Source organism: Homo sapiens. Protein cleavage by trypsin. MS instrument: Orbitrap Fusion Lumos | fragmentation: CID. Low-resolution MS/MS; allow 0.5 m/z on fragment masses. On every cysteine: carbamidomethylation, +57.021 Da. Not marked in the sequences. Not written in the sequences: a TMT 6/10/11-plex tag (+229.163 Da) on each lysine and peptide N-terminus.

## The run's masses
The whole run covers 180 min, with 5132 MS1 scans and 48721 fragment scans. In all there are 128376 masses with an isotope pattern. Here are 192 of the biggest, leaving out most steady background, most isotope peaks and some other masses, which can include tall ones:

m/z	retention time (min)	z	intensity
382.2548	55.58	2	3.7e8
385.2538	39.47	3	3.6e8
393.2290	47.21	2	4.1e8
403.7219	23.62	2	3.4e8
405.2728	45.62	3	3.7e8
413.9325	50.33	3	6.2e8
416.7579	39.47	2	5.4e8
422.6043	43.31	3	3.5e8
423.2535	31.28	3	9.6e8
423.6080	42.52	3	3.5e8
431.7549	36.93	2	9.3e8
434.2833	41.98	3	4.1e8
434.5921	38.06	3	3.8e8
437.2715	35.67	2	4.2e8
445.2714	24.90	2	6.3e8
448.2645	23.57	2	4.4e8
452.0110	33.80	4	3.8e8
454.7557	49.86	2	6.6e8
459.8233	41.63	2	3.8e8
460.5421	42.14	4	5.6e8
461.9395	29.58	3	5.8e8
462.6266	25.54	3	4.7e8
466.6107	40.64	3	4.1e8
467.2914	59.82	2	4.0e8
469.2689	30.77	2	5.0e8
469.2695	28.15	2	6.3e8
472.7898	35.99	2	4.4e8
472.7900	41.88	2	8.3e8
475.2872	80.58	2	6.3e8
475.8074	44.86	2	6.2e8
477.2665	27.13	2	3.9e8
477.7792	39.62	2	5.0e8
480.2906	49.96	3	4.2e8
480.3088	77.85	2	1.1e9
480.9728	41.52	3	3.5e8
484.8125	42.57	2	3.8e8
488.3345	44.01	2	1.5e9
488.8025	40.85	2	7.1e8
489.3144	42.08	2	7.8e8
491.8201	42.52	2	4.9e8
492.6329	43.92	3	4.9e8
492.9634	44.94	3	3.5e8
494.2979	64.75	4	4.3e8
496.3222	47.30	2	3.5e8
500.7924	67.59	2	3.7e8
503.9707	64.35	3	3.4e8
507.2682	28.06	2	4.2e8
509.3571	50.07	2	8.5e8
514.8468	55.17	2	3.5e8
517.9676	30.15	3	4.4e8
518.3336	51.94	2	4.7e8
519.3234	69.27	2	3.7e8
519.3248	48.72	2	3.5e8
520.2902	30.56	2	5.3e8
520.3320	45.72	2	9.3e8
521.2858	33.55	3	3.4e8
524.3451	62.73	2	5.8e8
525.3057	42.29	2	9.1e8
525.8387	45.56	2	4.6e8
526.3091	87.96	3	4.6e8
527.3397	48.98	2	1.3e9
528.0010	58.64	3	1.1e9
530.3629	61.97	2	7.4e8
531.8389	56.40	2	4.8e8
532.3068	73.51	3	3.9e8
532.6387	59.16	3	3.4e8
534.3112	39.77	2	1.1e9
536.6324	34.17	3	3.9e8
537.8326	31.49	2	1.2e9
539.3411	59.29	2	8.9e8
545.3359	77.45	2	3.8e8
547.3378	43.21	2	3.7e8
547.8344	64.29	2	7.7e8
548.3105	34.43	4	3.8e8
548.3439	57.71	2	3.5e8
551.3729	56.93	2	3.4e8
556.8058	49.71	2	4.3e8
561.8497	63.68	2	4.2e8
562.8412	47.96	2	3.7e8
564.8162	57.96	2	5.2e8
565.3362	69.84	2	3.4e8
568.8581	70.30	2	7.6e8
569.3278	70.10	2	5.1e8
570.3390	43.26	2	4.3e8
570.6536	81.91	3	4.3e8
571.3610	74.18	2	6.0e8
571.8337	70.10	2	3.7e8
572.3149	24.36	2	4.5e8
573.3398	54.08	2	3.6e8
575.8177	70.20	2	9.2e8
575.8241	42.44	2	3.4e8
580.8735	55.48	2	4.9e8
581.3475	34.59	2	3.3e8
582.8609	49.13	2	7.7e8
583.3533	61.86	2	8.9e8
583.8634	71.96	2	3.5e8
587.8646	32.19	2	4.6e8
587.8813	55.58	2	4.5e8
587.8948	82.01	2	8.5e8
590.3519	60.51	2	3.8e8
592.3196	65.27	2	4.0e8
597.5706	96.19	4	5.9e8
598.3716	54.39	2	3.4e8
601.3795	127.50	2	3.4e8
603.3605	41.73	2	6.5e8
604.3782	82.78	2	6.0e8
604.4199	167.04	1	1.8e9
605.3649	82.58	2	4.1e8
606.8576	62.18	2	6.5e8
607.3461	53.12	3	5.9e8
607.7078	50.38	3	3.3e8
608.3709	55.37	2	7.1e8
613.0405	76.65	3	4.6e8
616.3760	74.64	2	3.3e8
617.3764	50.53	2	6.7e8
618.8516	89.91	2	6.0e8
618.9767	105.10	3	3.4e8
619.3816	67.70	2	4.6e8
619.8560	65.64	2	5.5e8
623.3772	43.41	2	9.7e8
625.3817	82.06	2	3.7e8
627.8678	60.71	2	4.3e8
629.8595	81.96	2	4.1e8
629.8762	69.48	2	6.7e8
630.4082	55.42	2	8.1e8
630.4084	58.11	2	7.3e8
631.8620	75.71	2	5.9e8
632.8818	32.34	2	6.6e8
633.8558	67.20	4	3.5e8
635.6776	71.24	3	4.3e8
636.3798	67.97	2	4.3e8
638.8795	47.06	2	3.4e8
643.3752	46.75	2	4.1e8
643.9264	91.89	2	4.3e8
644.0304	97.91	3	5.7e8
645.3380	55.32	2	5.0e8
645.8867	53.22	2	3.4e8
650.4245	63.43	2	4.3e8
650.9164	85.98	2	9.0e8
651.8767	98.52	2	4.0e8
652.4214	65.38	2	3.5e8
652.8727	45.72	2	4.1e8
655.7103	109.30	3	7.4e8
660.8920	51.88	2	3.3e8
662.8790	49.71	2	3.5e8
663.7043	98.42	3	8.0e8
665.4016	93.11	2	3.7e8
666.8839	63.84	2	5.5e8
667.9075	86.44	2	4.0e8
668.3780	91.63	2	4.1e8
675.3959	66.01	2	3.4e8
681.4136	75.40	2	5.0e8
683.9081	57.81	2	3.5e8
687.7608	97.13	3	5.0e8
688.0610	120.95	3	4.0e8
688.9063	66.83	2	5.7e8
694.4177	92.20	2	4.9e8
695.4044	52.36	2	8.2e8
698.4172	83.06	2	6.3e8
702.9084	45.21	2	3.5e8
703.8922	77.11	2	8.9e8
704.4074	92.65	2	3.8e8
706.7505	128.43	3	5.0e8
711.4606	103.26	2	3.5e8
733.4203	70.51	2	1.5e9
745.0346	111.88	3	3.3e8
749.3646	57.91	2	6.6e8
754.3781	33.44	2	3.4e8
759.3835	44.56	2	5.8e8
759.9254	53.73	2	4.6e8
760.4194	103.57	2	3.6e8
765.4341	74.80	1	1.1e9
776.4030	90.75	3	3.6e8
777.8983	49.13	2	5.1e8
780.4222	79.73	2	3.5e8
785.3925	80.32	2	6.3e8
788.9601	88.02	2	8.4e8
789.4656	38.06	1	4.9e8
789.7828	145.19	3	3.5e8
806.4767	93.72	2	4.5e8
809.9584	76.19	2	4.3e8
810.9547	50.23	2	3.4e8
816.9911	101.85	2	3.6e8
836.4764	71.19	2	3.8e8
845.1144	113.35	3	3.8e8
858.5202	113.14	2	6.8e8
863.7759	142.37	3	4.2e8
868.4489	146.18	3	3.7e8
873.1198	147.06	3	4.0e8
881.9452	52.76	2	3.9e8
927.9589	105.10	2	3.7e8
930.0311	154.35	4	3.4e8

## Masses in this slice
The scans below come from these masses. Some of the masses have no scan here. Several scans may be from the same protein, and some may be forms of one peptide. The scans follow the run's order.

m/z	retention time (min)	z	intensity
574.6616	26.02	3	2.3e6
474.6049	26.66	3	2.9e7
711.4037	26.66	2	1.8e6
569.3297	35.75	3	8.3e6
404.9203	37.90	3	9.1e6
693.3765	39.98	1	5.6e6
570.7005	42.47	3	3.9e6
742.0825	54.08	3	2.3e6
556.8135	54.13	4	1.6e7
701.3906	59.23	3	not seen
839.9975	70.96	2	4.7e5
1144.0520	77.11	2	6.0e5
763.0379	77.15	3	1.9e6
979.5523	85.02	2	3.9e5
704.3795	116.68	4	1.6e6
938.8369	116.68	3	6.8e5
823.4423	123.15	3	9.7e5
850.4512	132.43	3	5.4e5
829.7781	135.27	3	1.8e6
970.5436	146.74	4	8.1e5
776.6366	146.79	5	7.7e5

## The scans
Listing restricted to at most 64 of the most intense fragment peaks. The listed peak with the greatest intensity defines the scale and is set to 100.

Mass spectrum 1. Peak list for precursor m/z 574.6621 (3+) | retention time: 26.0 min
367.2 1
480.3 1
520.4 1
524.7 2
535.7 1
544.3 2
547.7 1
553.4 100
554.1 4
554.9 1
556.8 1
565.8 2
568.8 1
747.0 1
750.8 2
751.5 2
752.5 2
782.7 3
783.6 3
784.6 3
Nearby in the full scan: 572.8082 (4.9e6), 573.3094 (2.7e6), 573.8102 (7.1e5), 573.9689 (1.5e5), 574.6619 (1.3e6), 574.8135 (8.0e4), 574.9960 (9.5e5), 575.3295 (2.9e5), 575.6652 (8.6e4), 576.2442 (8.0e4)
Interpreted peaks: 544.3: y5²⁺
Peptide: EM[Oxidation]EQPEKK - 0.90
Protein: Beta/gamma crystallin domain-containing protein 1 (CRYBG1, Q9Y4K1)

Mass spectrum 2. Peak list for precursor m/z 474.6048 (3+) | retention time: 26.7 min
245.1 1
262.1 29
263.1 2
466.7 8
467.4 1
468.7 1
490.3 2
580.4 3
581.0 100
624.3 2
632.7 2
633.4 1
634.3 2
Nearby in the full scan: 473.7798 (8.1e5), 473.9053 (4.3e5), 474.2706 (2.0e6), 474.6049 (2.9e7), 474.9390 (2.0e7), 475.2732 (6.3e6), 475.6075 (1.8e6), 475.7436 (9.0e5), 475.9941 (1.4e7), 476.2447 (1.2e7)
Interpreted peaks: 262.1: y2, 466.7: b4²⁺, 490.3: y4, 581.0: b6²⁺
Peptide: TKEDLDSR - 0.90
Protein: Beta/gamma crystallin domain-containing protein 1 (CRYBG1, Q9Y4K1)

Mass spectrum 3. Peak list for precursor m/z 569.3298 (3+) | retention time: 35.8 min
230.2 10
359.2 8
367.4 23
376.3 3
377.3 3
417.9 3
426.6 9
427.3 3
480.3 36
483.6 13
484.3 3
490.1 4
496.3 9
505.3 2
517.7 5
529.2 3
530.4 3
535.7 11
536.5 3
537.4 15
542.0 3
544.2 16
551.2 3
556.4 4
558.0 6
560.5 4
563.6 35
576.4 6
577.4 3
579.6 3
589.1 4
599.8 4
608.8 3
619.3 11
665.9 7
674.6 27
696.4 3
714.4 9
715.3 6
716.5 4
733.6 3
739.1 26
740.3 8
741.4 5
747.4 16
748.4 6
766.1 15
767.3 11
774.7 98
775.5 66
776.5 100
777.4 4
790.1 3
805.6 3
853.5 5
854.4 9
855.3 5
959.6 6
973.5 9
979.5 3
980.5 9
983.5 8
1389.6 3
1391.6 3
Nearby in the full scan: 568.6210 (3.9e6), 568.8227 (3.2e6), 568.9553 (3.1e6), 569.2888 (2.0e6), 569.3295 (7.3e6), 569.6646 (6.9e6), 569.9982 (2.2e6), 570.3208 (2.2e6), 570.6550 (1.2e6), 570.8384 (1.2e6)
Interpreted peaks: 359.2: b1, 367.4: y2²⁺, 376.3: y1, 480.3: y4²⁺, 490.1: b2, 535.7: y5-H2O²⁺ or y5-NH3²⁺, 544.2: y5²⁺, 563.6: precursor-H2O³⁺, 608.8: y6²⁺, 619.3: b3, 674.6: y7²⁺, 733.6: y2, 747.4: b4, 748.4: b4+i, 959.6: y4, 973.5: b6
Peptide: EMEQPEKK - 0.99
Protein: Beta/gamma crystallin domain-containing protein 1 (CRYBG1, Q9Y4K1)

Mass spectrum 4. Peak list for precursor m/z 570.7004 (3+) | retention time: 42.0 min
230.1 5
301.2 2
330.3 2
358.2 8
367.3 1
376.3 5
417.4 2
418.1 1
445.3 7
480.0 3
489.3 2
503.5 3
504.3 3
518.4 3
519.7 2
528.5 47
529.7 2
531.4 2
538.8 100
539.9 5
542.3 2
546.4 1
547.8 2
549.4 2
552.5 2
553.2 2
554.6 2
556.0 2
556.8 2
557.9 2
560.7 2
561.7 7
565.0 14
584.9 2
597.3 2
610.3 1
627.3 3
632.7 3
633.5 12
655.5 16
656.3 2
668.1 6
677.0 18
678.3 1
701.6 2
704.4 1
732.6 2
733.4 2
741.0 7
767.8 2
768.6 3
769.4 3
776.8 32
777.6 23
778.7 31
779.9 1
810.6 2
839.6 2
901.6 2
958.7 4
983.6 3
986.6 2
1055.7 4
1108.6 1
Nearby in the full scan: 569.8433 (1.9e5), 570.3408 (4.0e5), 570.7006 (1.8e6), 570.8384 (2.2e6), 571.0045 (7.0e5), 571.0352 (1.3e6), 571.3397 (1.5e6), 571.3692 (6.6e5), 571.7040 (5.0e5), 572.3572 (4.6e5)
Interpreted peaks: 358.2: b1, 376.3: y1, 445.3: b2, 480.0: y4²⁺, 489.3: b7²⁺, 528.5: y5²⁺, 565.0: precursor-H2O³⁺, 584.9: y6²⁺, 633.5: y7²⁺, 655.5: b4, 656.3: b4+i, 677.0: y8²⁺, 958.7: y4, 1055.7: y5
Peptide: QSPLPPQKK - 0.99
Protein: Protein SET (SET, Q01105)

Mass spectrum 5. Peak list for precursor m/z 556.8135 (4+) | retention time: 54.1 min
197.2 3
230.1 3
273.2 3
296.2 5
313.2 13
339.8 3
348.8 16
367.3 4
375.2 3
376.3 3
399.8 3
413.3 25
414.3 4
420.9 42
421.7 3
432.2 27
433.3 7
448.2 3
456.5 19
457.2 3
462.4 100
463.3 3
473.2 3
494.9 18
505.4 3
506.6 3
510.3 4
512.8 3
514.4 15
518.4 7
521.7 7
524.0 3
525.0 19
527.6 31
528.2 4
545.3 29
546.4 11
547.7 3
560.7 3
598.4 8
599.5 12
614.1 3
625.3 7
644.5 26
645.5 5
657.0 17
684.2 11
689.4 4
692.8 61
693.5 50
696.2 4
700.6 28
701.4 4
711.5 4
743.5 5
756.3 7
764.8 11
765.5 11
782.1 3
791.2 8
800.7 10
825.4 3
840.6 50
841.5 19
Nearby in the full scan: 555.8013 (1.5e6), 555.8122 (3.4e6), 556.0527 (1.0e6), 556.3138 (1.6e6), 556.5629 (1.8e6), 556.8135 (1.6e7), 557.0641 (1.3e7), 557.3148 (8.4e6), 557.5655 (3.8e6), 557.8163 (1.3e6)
Interpreted peaks: 313.2: b3²⁺, 348.8: b4²⁺, 367.3: b1, 375.2: y3, 413.3: b5²⁺, 420.9: y8²⁺, 432.2: y4, 433.3: y4+i, 462.4: b8³⁺, 494.9: b9³⁺, 514.4: b7²⁺, 527.6: b10³⁺, 545.3: y5, 546.4: y5+i, 598.4: b12³⁺, 599.5: y9²⁺, 625.3: b3, 644.5: y6, 645.5: y6+i, 657.0: y10²⁺, 684.2: b8-H2O²⁺ or b15³⁺, 692.8: b8²⁺, 700.6: y11²⁺, 743.5: y7, 764.8: y12²⁺, 800.7: y13²⁺, 825.4: b5, 840.6: y8 or b11²⁺
Peptide: HEEAESDKPVVIGSIR - 0.99
Protein: Beta/gamma crystallin domain-containing protein 1 (CRYBG1, Q9Y4K1)

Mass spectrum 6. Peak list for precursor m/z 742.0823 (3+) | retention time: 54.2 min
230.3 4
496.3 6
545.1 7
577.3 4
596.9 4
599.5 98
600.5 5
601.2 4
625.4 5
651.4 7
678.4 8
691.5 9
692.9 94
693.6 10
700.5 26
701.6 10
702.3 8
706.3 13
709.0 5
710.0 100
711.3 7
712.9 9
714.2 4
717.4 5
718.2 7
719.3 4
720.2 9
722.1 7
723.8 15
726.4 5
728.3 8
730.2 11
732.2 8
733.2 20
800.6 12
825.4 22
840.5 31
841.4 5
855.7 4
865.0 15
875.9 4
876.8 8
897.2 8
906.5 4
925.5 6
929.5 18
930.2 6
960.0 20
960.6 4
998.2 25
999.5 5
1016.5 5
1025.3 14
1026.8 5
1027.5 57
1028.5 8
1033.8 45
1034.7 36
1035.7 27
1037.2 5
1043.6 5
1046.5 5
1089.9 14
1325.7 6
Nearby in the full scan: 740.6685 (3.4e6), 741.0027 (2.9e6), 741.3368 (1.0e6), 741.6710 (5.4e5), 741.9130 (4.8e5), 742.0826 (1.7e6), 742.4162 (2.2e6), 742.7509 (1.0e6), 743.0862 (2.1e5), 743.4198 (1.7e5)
The same neutral mass as scan 5, in a different charge state and at about the same time. Shared peaks include that scan's b3, b5, b8²⁺, y9²⁺, y11²⁺ and y13²⁺.
Interpreted peaks: 496.3: b2, 599.5: y9²⁺, 625.4: b3, 691.5: y11-H2O²⁺, 692.9: b8²⁺, 700.5: y11²⁺, 726.4: y7-NH3, 800.6: y13²⁺, 825.4: b5, 840.5: y8 or b11²⁺, 865.0: y14²⁺, 897.2: b12²⁺, 925.5: b13²⁺, 929.5: y15²⁺, 960.0: b14-H2O²⁺, 1027.5: b7, 1028.5: b7+i
Peptide: HEEAESDKPVVIGSIR - 0.99
Protein: Beta/gamma crystallin domain-containing protein 1 (CRYBG1, Q9Y4K1)

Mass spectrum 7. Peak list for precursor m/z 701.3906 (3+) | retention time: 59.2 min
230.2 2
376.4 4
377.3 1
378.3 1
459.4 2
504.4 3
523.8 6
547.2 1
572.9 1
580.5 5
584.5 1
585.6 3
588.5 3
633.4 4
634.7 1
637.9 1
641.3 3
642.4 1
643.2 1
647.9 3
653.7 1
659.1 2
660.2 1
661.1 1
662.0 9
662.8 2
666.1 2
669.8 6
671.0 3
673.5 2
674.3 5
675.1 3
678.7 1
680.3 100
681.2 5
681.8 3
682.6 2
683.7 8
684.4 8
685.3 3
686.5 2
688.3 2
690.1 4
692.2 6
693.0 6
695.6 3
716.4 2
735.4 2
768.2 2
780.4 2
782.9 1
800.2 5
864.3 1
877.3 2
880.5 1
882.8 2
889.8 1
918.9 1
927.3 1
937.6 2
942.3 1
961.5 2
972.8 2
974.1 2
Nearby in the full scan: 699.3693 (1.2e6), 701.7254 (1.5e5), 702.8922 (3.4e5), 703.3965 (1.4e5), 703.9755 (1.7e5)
Interpreted peaks: 376.4: y1, 377.3: y1+i, 504.4: y2, 523.8: b5²⁺, 580.5: b6²⁺, 633.4: y3, 662.0: b7²⁺, 683.7: y9-H2O²⁺, 735.4: b8²⁺, 800.2: b9²⁺
Peptide: KMAQELYM[Oxidation]EQK - 0.99
Protein: Eukaryotic translation initiation factor 3 subunit B (EIF3B, P55884)

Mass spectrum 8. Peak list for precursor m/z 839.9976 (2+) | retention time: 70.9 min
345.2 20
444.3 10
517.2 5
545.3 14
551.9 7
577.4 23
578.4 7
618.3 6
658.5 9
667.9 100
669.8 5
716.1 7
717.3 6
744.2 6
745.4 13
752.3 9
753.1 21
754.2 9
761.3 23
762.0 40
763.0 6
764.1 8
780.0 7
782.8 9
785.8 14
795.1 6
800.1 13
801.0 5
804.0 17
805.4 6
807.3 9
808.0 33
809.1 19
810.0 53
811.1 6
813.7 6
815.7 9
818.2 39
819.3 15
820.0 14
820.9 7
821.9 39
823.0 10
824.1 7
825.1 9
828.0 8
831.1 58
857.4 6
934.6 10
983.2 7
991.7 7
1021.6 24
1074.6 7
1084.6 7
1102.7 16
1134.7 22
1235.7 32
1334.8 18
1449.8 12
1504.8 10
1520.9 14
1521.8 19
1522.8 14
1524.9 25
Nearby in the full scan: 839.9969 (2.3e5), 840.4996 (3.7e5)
Interpreted peaks: 345.2: b1, 444.3: b2, 517.2: a3, 545.3: b3, 551.9: b6²⁺, 577.4: y5, 578.4: y5+i, 618.3: y9²⁺, 658.5: b4, 667.9: y10²⁺, 745.4: b5, 753.1: b10²⁺, 831.1: precursor-H2O²⁺, 934.6: y6, 1021.6: y7, 1074.6: a6, 1084.6: b6-H2O, 1102.7: b6, 1134.7: y8, 1235.7: y9, 1334.8: y10, 1504.8: b10
Peptide: DVTLSKPSFAR - 0.99
Protein: Zinc finger CCCH domain-containing protein 4 (ZC3H4, Q9UPT8)

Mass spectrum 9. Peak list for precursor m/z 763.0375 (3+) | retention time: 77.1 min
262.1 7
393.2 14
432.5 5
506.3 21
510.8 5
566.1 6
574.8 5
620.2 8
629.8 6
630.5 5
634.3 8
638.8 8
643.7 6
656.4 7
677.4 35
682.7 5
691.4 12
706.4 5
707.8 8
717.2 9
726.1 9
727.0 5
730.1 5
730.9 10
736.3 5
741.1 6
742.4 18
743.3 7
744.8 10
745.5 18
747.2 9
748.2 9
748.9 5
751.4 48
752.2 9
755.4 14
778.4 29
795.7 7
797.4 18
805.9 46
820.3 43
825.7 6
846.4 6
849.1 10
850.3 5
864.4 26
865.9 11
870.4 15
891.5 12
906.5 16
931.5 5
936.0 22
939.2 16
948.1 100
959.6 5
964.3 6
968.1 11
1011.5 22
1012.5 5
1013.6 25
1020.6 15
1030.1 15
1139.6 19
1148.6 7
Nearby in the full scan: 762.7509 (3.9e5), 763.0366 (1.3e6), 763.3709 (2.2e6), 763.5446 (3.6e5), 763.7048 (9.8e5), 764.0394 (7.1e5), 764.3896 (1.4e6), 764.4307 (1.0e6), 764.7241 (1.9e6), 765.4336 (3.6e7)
Interpreted peaks: 262.1: y2, 393.2: y3, 506.3: y4, 510.8: y9²⁺, 574.8: y10²⁺, 620.2: y5, 629.8: y11-H2O²⁺, 634.3: b8²⁺, 638.8: y11²⁺, 677.4: y6, 691.4: b9²⁺, 717.2: b4, 755.4: b10²⁺, 778.4: y7, 805.9: b11²⁺, 846.4: b5-H2O, 864.4: b5, 891.5: b13²⁺, 906.5: y8, 939.2: b14-H2O²⁺, 948.1: b14²⁺, 1011.5: b6, 1012.5: b6+i, 1013.6: b15²⁺, 1020.6: y9, 1139.6: b7, 1148.6: y10
Peptide: QETEFFQQNQTGNIMSR - 0.99
Protein: Antigen peptide transporter 1 (TAP1, Q03518)

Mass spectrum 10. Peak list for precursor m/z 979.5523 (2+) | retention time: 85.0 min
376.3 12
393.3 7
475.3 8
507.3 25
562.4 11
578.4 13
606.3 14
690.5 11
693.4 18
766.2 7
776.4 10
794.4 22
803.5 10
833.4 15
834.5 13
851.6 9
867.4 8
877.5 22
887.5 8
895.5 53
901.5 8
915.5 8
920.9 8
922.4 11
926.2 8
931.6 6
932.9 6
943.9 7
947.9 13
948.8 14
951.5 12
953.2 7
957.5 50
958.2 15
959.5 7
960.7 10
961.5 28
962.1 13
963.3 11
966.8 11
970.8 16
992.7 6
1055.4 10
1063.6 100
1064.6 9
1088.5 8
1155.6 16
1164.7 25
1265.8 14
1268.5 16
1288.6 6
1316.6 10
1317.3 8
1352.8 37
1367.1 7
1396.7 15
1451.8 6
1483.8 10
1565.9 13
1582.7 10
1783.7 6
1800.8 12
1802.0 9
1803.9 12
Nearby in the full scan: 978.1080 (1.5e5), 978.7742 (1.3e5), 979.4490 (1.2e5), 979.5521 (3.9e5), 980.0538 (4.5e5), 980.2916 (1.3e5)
Interpreted peaks: 376.3: y1, 393.3: b1, 475.3: y2, 507.3: b2, 562.4: y3, 578.4: a3, 606.3: b3, 690.5: y4, 693.4: b4, 776.4: b5-H2O, 794.4: b5, 803.5: y5, 877.5: b6-H2O, 895.5: b6, 970.8: precursor-H2O²⁺, 992.7: b7, 1063.6: y7, 1064.6: y7+i, 1155.6: b8, 1164.7: y8, 1265.8: y9, 1268.5: b9, 1352.8: y10, 1396.7: b10, 1451.8: y11, 1483.8: b11, 1565.9: y12, 1582.7: b12
Peptide: YNVSTTPYLQSVK - 0.99
Protein: Cytoskeleton-associated protein 2 (CKAP2, Q8WWK9)

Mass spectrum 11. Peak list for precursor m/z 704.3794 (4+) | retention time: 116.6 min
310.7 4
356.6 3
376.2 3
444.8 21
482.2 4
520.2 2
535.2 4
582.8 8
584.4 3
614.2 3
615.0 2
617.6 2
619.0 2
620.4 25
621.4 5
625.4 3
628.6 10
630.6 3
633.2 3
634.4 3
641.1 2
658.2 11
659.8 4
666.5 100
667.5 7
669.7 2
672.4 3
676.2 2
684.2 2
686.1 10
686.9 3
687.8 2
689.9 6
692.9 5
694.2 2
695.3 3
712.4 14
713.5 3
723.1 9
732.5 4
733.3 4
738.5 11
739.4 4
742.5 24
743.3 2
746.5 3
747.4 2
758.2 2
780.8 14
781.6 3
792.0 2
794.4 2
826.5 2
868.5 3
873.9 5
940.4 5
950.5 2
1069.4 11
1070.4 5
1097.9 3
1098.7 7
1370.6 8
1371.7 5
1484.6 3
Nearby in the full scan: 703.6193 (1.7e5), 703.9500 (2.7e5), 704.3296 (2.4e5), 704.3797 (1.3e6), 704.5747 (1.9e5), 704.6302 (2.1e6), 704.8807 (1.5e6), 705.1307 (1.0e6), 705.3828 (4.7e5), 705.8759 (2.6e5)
Interpreted peaks: 310.7: y3²⁺, 376.2: y1, 620.4: y3, 621.4: y3+i, 625.4: b3, 628.6: b8²⁺, 658.2: y12-H2O³⁺, 666.5: y7²⁺, 686.1: b9²⁺, 723.1: y8²⁺, 733.3: b10-H2O²⁺, 738.5: b4, 739.4: b4+i, 742.5: b10²⁺, 780.8: y9²⁺, 940.4: b6, 1069.4: b7, 1070.4: b7+i, 1370.6: b9, 1371.7: b9+i
Peptide: YMTISDEWDIPEKQPFK - 0.99
Protein: Eukaryotic translation initiation factor 3 subunit B (EIF3B, P55884)

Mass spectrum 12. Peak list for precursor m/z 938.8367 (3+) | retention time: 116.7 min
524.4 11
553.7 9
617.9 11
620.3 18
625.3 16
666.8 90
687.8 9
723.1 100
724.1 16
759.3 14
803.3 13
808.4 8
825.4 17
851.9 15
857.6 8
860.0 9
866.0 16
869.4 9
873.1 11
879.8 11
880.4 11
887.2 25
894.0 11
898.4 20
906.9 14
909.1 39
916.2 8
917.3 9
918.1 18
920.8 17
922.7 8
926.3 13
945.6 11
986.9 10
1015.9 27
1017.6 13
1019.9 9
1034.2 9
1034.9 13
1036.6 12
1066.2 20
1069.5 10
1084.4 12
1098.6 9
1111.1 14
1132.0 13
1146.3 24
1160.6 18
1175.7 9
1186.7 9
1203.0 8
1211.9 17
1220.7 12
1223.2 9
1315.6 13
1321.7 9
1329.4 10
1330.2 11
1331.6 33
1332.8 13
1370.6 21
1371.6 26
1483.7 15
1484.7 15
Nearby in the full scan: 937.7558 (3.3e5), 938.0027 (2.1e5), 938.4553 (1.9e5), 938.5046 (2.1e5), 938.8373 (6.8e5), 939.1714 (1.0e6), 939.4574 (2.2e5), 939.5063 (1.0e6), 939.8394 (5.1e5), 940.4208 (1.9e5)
The same neutral mass as scan 11, in a different charge state and at about the same time. The peaks in common include scan 11's b3, b7, b9, y3, y7²⁺ and y8²⁺.
Interpreted peaks: 524.4: b2, 617.9: y6²⁺, 620.3: y3, 625.3: b3, 666.8: y7²⁺, 723.1: y8²⁺, 825.4: b5, 1034.2: b13²⁺, 1069.5: b7, 1146.3: y15²⁺, 1331.6: y7, 1332.8: y7+i, 1370.6: b9, 1483.7: b10, 1484.7: b10+i
Peptide: YMTISDEWDIPEKQPFK - 0.99
Protein: Eukaryotic translation initiation factor 3 subunit B (EIF3B, P55884)

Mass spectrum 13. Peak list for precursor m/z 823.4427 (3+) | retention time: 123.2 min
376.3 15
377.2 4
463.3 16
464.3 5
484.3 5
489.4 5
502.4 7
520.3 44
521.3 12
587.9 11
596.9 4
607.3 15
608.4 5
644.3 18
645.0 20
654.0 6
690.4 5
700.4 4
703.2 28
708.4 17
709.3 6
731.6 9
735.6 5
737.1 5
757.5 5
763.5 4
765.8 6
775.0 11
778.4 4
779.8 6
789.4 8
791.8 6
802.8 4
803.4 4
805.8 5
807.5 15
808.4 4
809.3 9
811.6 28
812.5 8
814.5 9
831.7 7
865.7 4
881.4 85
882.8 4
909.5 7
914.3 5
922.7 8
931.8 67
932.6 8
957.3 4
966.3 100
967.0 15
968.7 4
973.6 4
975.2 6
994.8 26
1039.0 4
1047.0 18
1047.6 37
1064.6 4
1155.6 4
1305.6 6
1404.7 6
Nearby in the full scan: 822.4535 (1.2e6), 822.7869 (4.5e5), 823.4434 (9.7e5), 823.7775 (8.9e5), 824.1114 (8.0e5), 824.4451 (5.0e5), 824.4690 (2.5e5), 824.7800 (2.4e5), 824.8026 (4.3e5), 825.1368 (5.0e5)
Interpreted peaks: 376.3: y1, 377.2: y1+i, 463.3: y2, 464.3: y2+i, 502.4: y3-H2O, 520.3: y3, 521.3: y3+i, 607.3: y4, 608.4: y4+i, 644.3: b9-H2O²⁺, 690.4: y5-H2O, 703.2: b10²⁺, 708.4: y5, 709.3: y5+i, 731.6: b11²⁺, 765.8: b12-H2O²⁺, 775.0: b12²⁺, 789.4: y6-H2O, 807.5: y6, 808.4: y6+i, 881.4: b14²⁺, 922.7: b15-H2O²⁺, 931.8: b15²⁺, 966.3: b16-H2O²⁺, 975.2: b16²⁺, 1047.0: b18²⁺, 1064.6: y9, 1305.6: b9, 1404.7: b10
Peptide: IAEDCCLTIVGSLVTSGSK - 0.90
Protein: Beta/gamma crystallin domain-containing protein 1 (CRYBG1, Q9Y4K1)

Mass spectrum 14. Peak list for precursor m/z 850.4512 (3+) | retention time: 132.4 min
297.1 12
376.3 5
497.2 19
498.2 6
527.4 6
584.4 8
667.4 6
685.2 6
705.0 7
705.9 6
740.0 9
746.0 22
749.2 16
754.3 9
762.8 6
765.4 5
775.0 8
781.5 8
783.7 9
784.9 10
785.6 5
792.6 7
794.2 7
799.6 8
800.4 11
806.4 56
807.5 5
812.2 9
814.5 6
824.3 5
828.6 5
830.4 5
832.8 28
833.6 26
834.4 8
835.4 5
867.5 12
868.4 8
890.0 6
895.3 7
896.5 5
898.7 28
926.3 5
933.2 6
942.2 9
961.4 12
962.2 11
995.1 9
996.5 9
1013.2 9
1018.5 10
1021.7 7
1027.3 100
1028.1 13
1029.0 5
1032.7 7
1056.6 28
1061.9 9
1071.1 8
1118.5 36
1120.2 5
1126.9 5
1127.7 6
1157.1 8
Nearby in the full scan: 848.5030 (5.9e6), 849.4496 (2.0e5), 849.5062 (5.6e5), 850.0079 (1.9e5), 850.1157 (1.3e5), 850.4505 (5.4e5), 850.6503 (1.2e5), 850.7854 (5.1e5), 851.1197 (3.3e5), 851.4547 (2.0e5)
Interpreted peaks: 297.1: y2, 497.2: y4, 498.2: y4+i, 584.4: b4, 667.4: y6, 740.0: b16-H2O²⁺ or y16-H2O²⁺, 749.2: b16²⁺, 754.3: y7, 792.6: b17²⁺, 867.5: y8, 898.7: b19²⁺, 933.2: b20-H2O²⁺, 942.2: b20²⁺, 996.5: b9, 1027.3: b22²⁺, 1118.5: b24-H2O²⁺
Peptide: VLAAGGLGQGGGGGQSSVLSGISLYD - 0.90
Protein: Zinc finger CCCH domain-containing protein 4 (ZC3H4, Q9UPT8)

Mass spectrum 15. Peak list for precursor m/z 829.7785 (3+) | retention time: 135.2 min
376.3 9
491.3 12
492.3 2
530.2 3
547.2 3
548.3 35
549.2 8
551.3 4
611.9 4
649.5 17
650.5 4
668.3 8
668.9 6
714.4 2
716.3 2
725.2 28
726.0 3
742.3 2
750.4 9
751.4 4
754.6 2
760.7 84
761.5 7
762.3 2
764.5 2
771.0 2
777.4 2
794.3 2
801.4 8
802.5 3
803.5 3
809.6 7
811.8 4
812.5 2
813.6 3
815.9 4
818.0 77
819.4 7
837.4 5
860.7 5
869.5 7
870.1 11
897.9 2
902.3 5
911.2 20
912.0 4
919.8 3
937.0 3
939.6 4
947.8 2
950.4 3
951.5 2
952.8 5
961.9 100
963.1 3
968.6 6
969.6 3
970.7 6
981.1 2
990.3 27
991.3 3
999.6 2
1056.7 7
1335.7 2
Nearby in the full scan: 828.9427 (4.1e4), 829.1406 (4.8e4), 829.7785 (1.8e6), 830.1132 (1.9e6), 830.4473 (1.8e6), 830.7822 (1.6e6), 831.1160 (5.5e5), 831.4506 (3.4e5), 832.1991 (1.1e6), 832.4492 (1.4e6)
Interpreted peaks: 376.3: y1, 491.3: y2, 492.3: y2+i, 548.3: y3, 549.2: y3+i, 551.3: b3, 611.9: b9²⁺, 649.5: y4, 650.5: y4+i, 725.2: b11²⁺, 750.4: y5, 751.4: y5+i, 760.7: b12²⁺, 837.4: y6, 869.5: b14²⁺, 911.2: b15-H2O²⁺, 961.9: b16-H2O²⁺, 968.6: y7, 969.6: y7+i, 970.7: b16²⁺, 990.3: b17-H2O²⁺, 1056.7: b18²⁺, 1335.7: b10
Peptide: ASYPGLQFEIIAMSTTGDK - 0.99
Protein: Porphobilinogen deaminase (HMBS, P08397)

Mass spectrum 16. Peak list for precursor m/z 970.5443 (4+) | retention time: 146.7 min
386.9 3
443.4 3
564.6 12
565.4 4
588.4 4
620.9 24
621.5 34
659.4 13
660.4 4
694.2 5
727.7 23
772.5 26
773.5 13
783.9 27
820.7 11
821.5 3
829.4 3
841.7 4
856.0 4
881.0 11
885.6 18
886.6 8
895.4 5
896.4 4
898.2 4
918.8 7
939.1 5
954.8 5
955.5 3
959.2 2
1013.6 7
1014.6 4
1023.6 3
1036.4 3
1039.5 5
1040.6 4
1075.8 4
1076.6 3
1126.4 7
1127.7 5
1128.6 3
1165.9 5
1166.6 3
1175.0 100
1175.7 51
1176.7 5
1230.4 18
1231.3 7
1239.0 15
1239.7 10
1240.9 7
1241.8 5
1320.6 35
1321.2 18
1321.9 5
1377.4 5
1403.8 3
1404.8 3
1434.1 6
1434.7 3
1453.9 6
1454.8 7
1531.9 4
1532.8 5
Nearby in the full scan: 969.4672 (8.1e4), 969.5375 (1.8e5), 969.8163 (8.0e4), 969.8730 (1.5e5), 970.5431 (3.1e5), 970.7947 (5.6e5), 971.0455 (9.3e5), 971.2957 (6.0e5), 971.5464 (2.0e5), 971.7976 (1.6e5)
Interpreted peaks: 564.6: b9²⁺, 588.4: b4, 620.9: b10²⁺, 659.4: b5, 660.4: b5+i, 727.7: y10²⁺, 772.5: b6, 773.5: b6+i, 783.9: y19³⁺, 829.4: y6, 841.7: y12²⁺, 885.6: b7, 886.6: b7+i, 898.2: y13²⁺, 1013.6: b8, 1014.6: b8+i, 1039.5: y8, 1040.6: y8+i, 1075.8: y17²⁺, 1126.4: y18²⁺, 1127.7: b9, 1128.6: b9+i, 1175.0: y19²⁺, 1239.0: y20²⁺, 1320.6: y21²⁺, 1403.8: b11, 1404.8: b11+i, 1453.9: y10, 1454.8: y10+i, 1531.9: b12
Peptide: STVAALLQNLYQPTGGQLLLDGKPLPQYEHR - 0.99
Protein: Antigen peptide transporter 1 (TAP1, Q03518)

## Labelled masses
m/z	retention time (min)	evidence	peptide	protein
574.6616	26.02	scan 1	EM[Oxidation]EQPEKK	CRYBG1
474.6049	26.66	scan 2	TKEDLDSR	CRYBG1
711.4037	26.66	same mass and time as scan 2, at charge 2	TKEDLDSR	CRYBG1
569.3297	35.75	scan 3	EMEQPEKK	CRYBG1
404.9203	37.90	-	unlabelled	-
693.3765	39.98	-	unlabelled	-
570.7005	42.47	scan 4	QSPLPPQKK	SET
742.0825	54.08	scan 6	HEEAESDKPVVIGSIR	CRYBG1
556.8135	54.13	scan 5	HEEAESDKPVVIGSIR	CRYBG1
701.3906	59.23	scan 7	KMAQELYM[Oxidation]EQK	EIF3B
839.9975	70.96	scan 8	DVTLSKPSFAR	ZC3H4
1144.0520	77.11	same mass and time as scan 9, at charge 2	QETEFFQQNQTGNIMSR	TAP1
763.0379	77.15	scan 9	QETEFFQQNQTGNIMSR	TAP1
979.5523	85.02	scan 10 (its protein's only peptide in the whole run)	YNVSTTPYLQSVK	CKAP2 (rests on one peptide)
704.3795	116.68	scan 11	YMTISDEWDIPEKQPFK	EIF3B
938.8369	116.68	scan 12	YMTISDEWDIPEKQPFK	EIF3B
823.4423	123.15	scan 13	IAEDCCLTIVGSLVTSGSK	CRYBG1
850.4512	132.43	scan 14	VLAAGGLGQGGGGGQSSVLSGISLYD	ZC3H4
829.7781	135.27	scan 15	ASYPGLQFEIIAMSTTGDK	HMBS
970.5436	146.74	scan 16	STVAALLQNLYQPTGGQLLLDGKPLPQYEHR	TAP1
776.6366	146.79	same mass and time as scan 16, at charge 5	STVAALLQNLYQPTGGQLLLDGKPLPQYEHR	TAP1

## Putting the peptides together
- Scans 1, 2, 3, 5, 6 and 13: 4 peptides of Beta/gamma crystallin domain-containing protein 1 (CRYBG1, Q9Y4K1). These scans cover residues 725-732, 1339-1346, 1507-1522 and 2047-2065 of its 2131 residues.
- Scans 7, 11 and 12: 2 peptides of Eukaryotic translation initiation factor 3 subunit B (EIF3B, P55884). These scans cover residues 272-288 and 762-772 of its 814 residues.
- Scans 8 and 14: 2 peptides of Zinc finger CCCH domain-containing protein 4 (ZC3H4, Q9UPT8). These scans cover residues 965-975 and 1125-1150 of its 1303 residues.
- Scans 9 and 16: 2 peptides of Antigen peptide transporter 1 (TAP1, Q03518). These scans cover residues 271-287 and 545-575 of its 748 residues.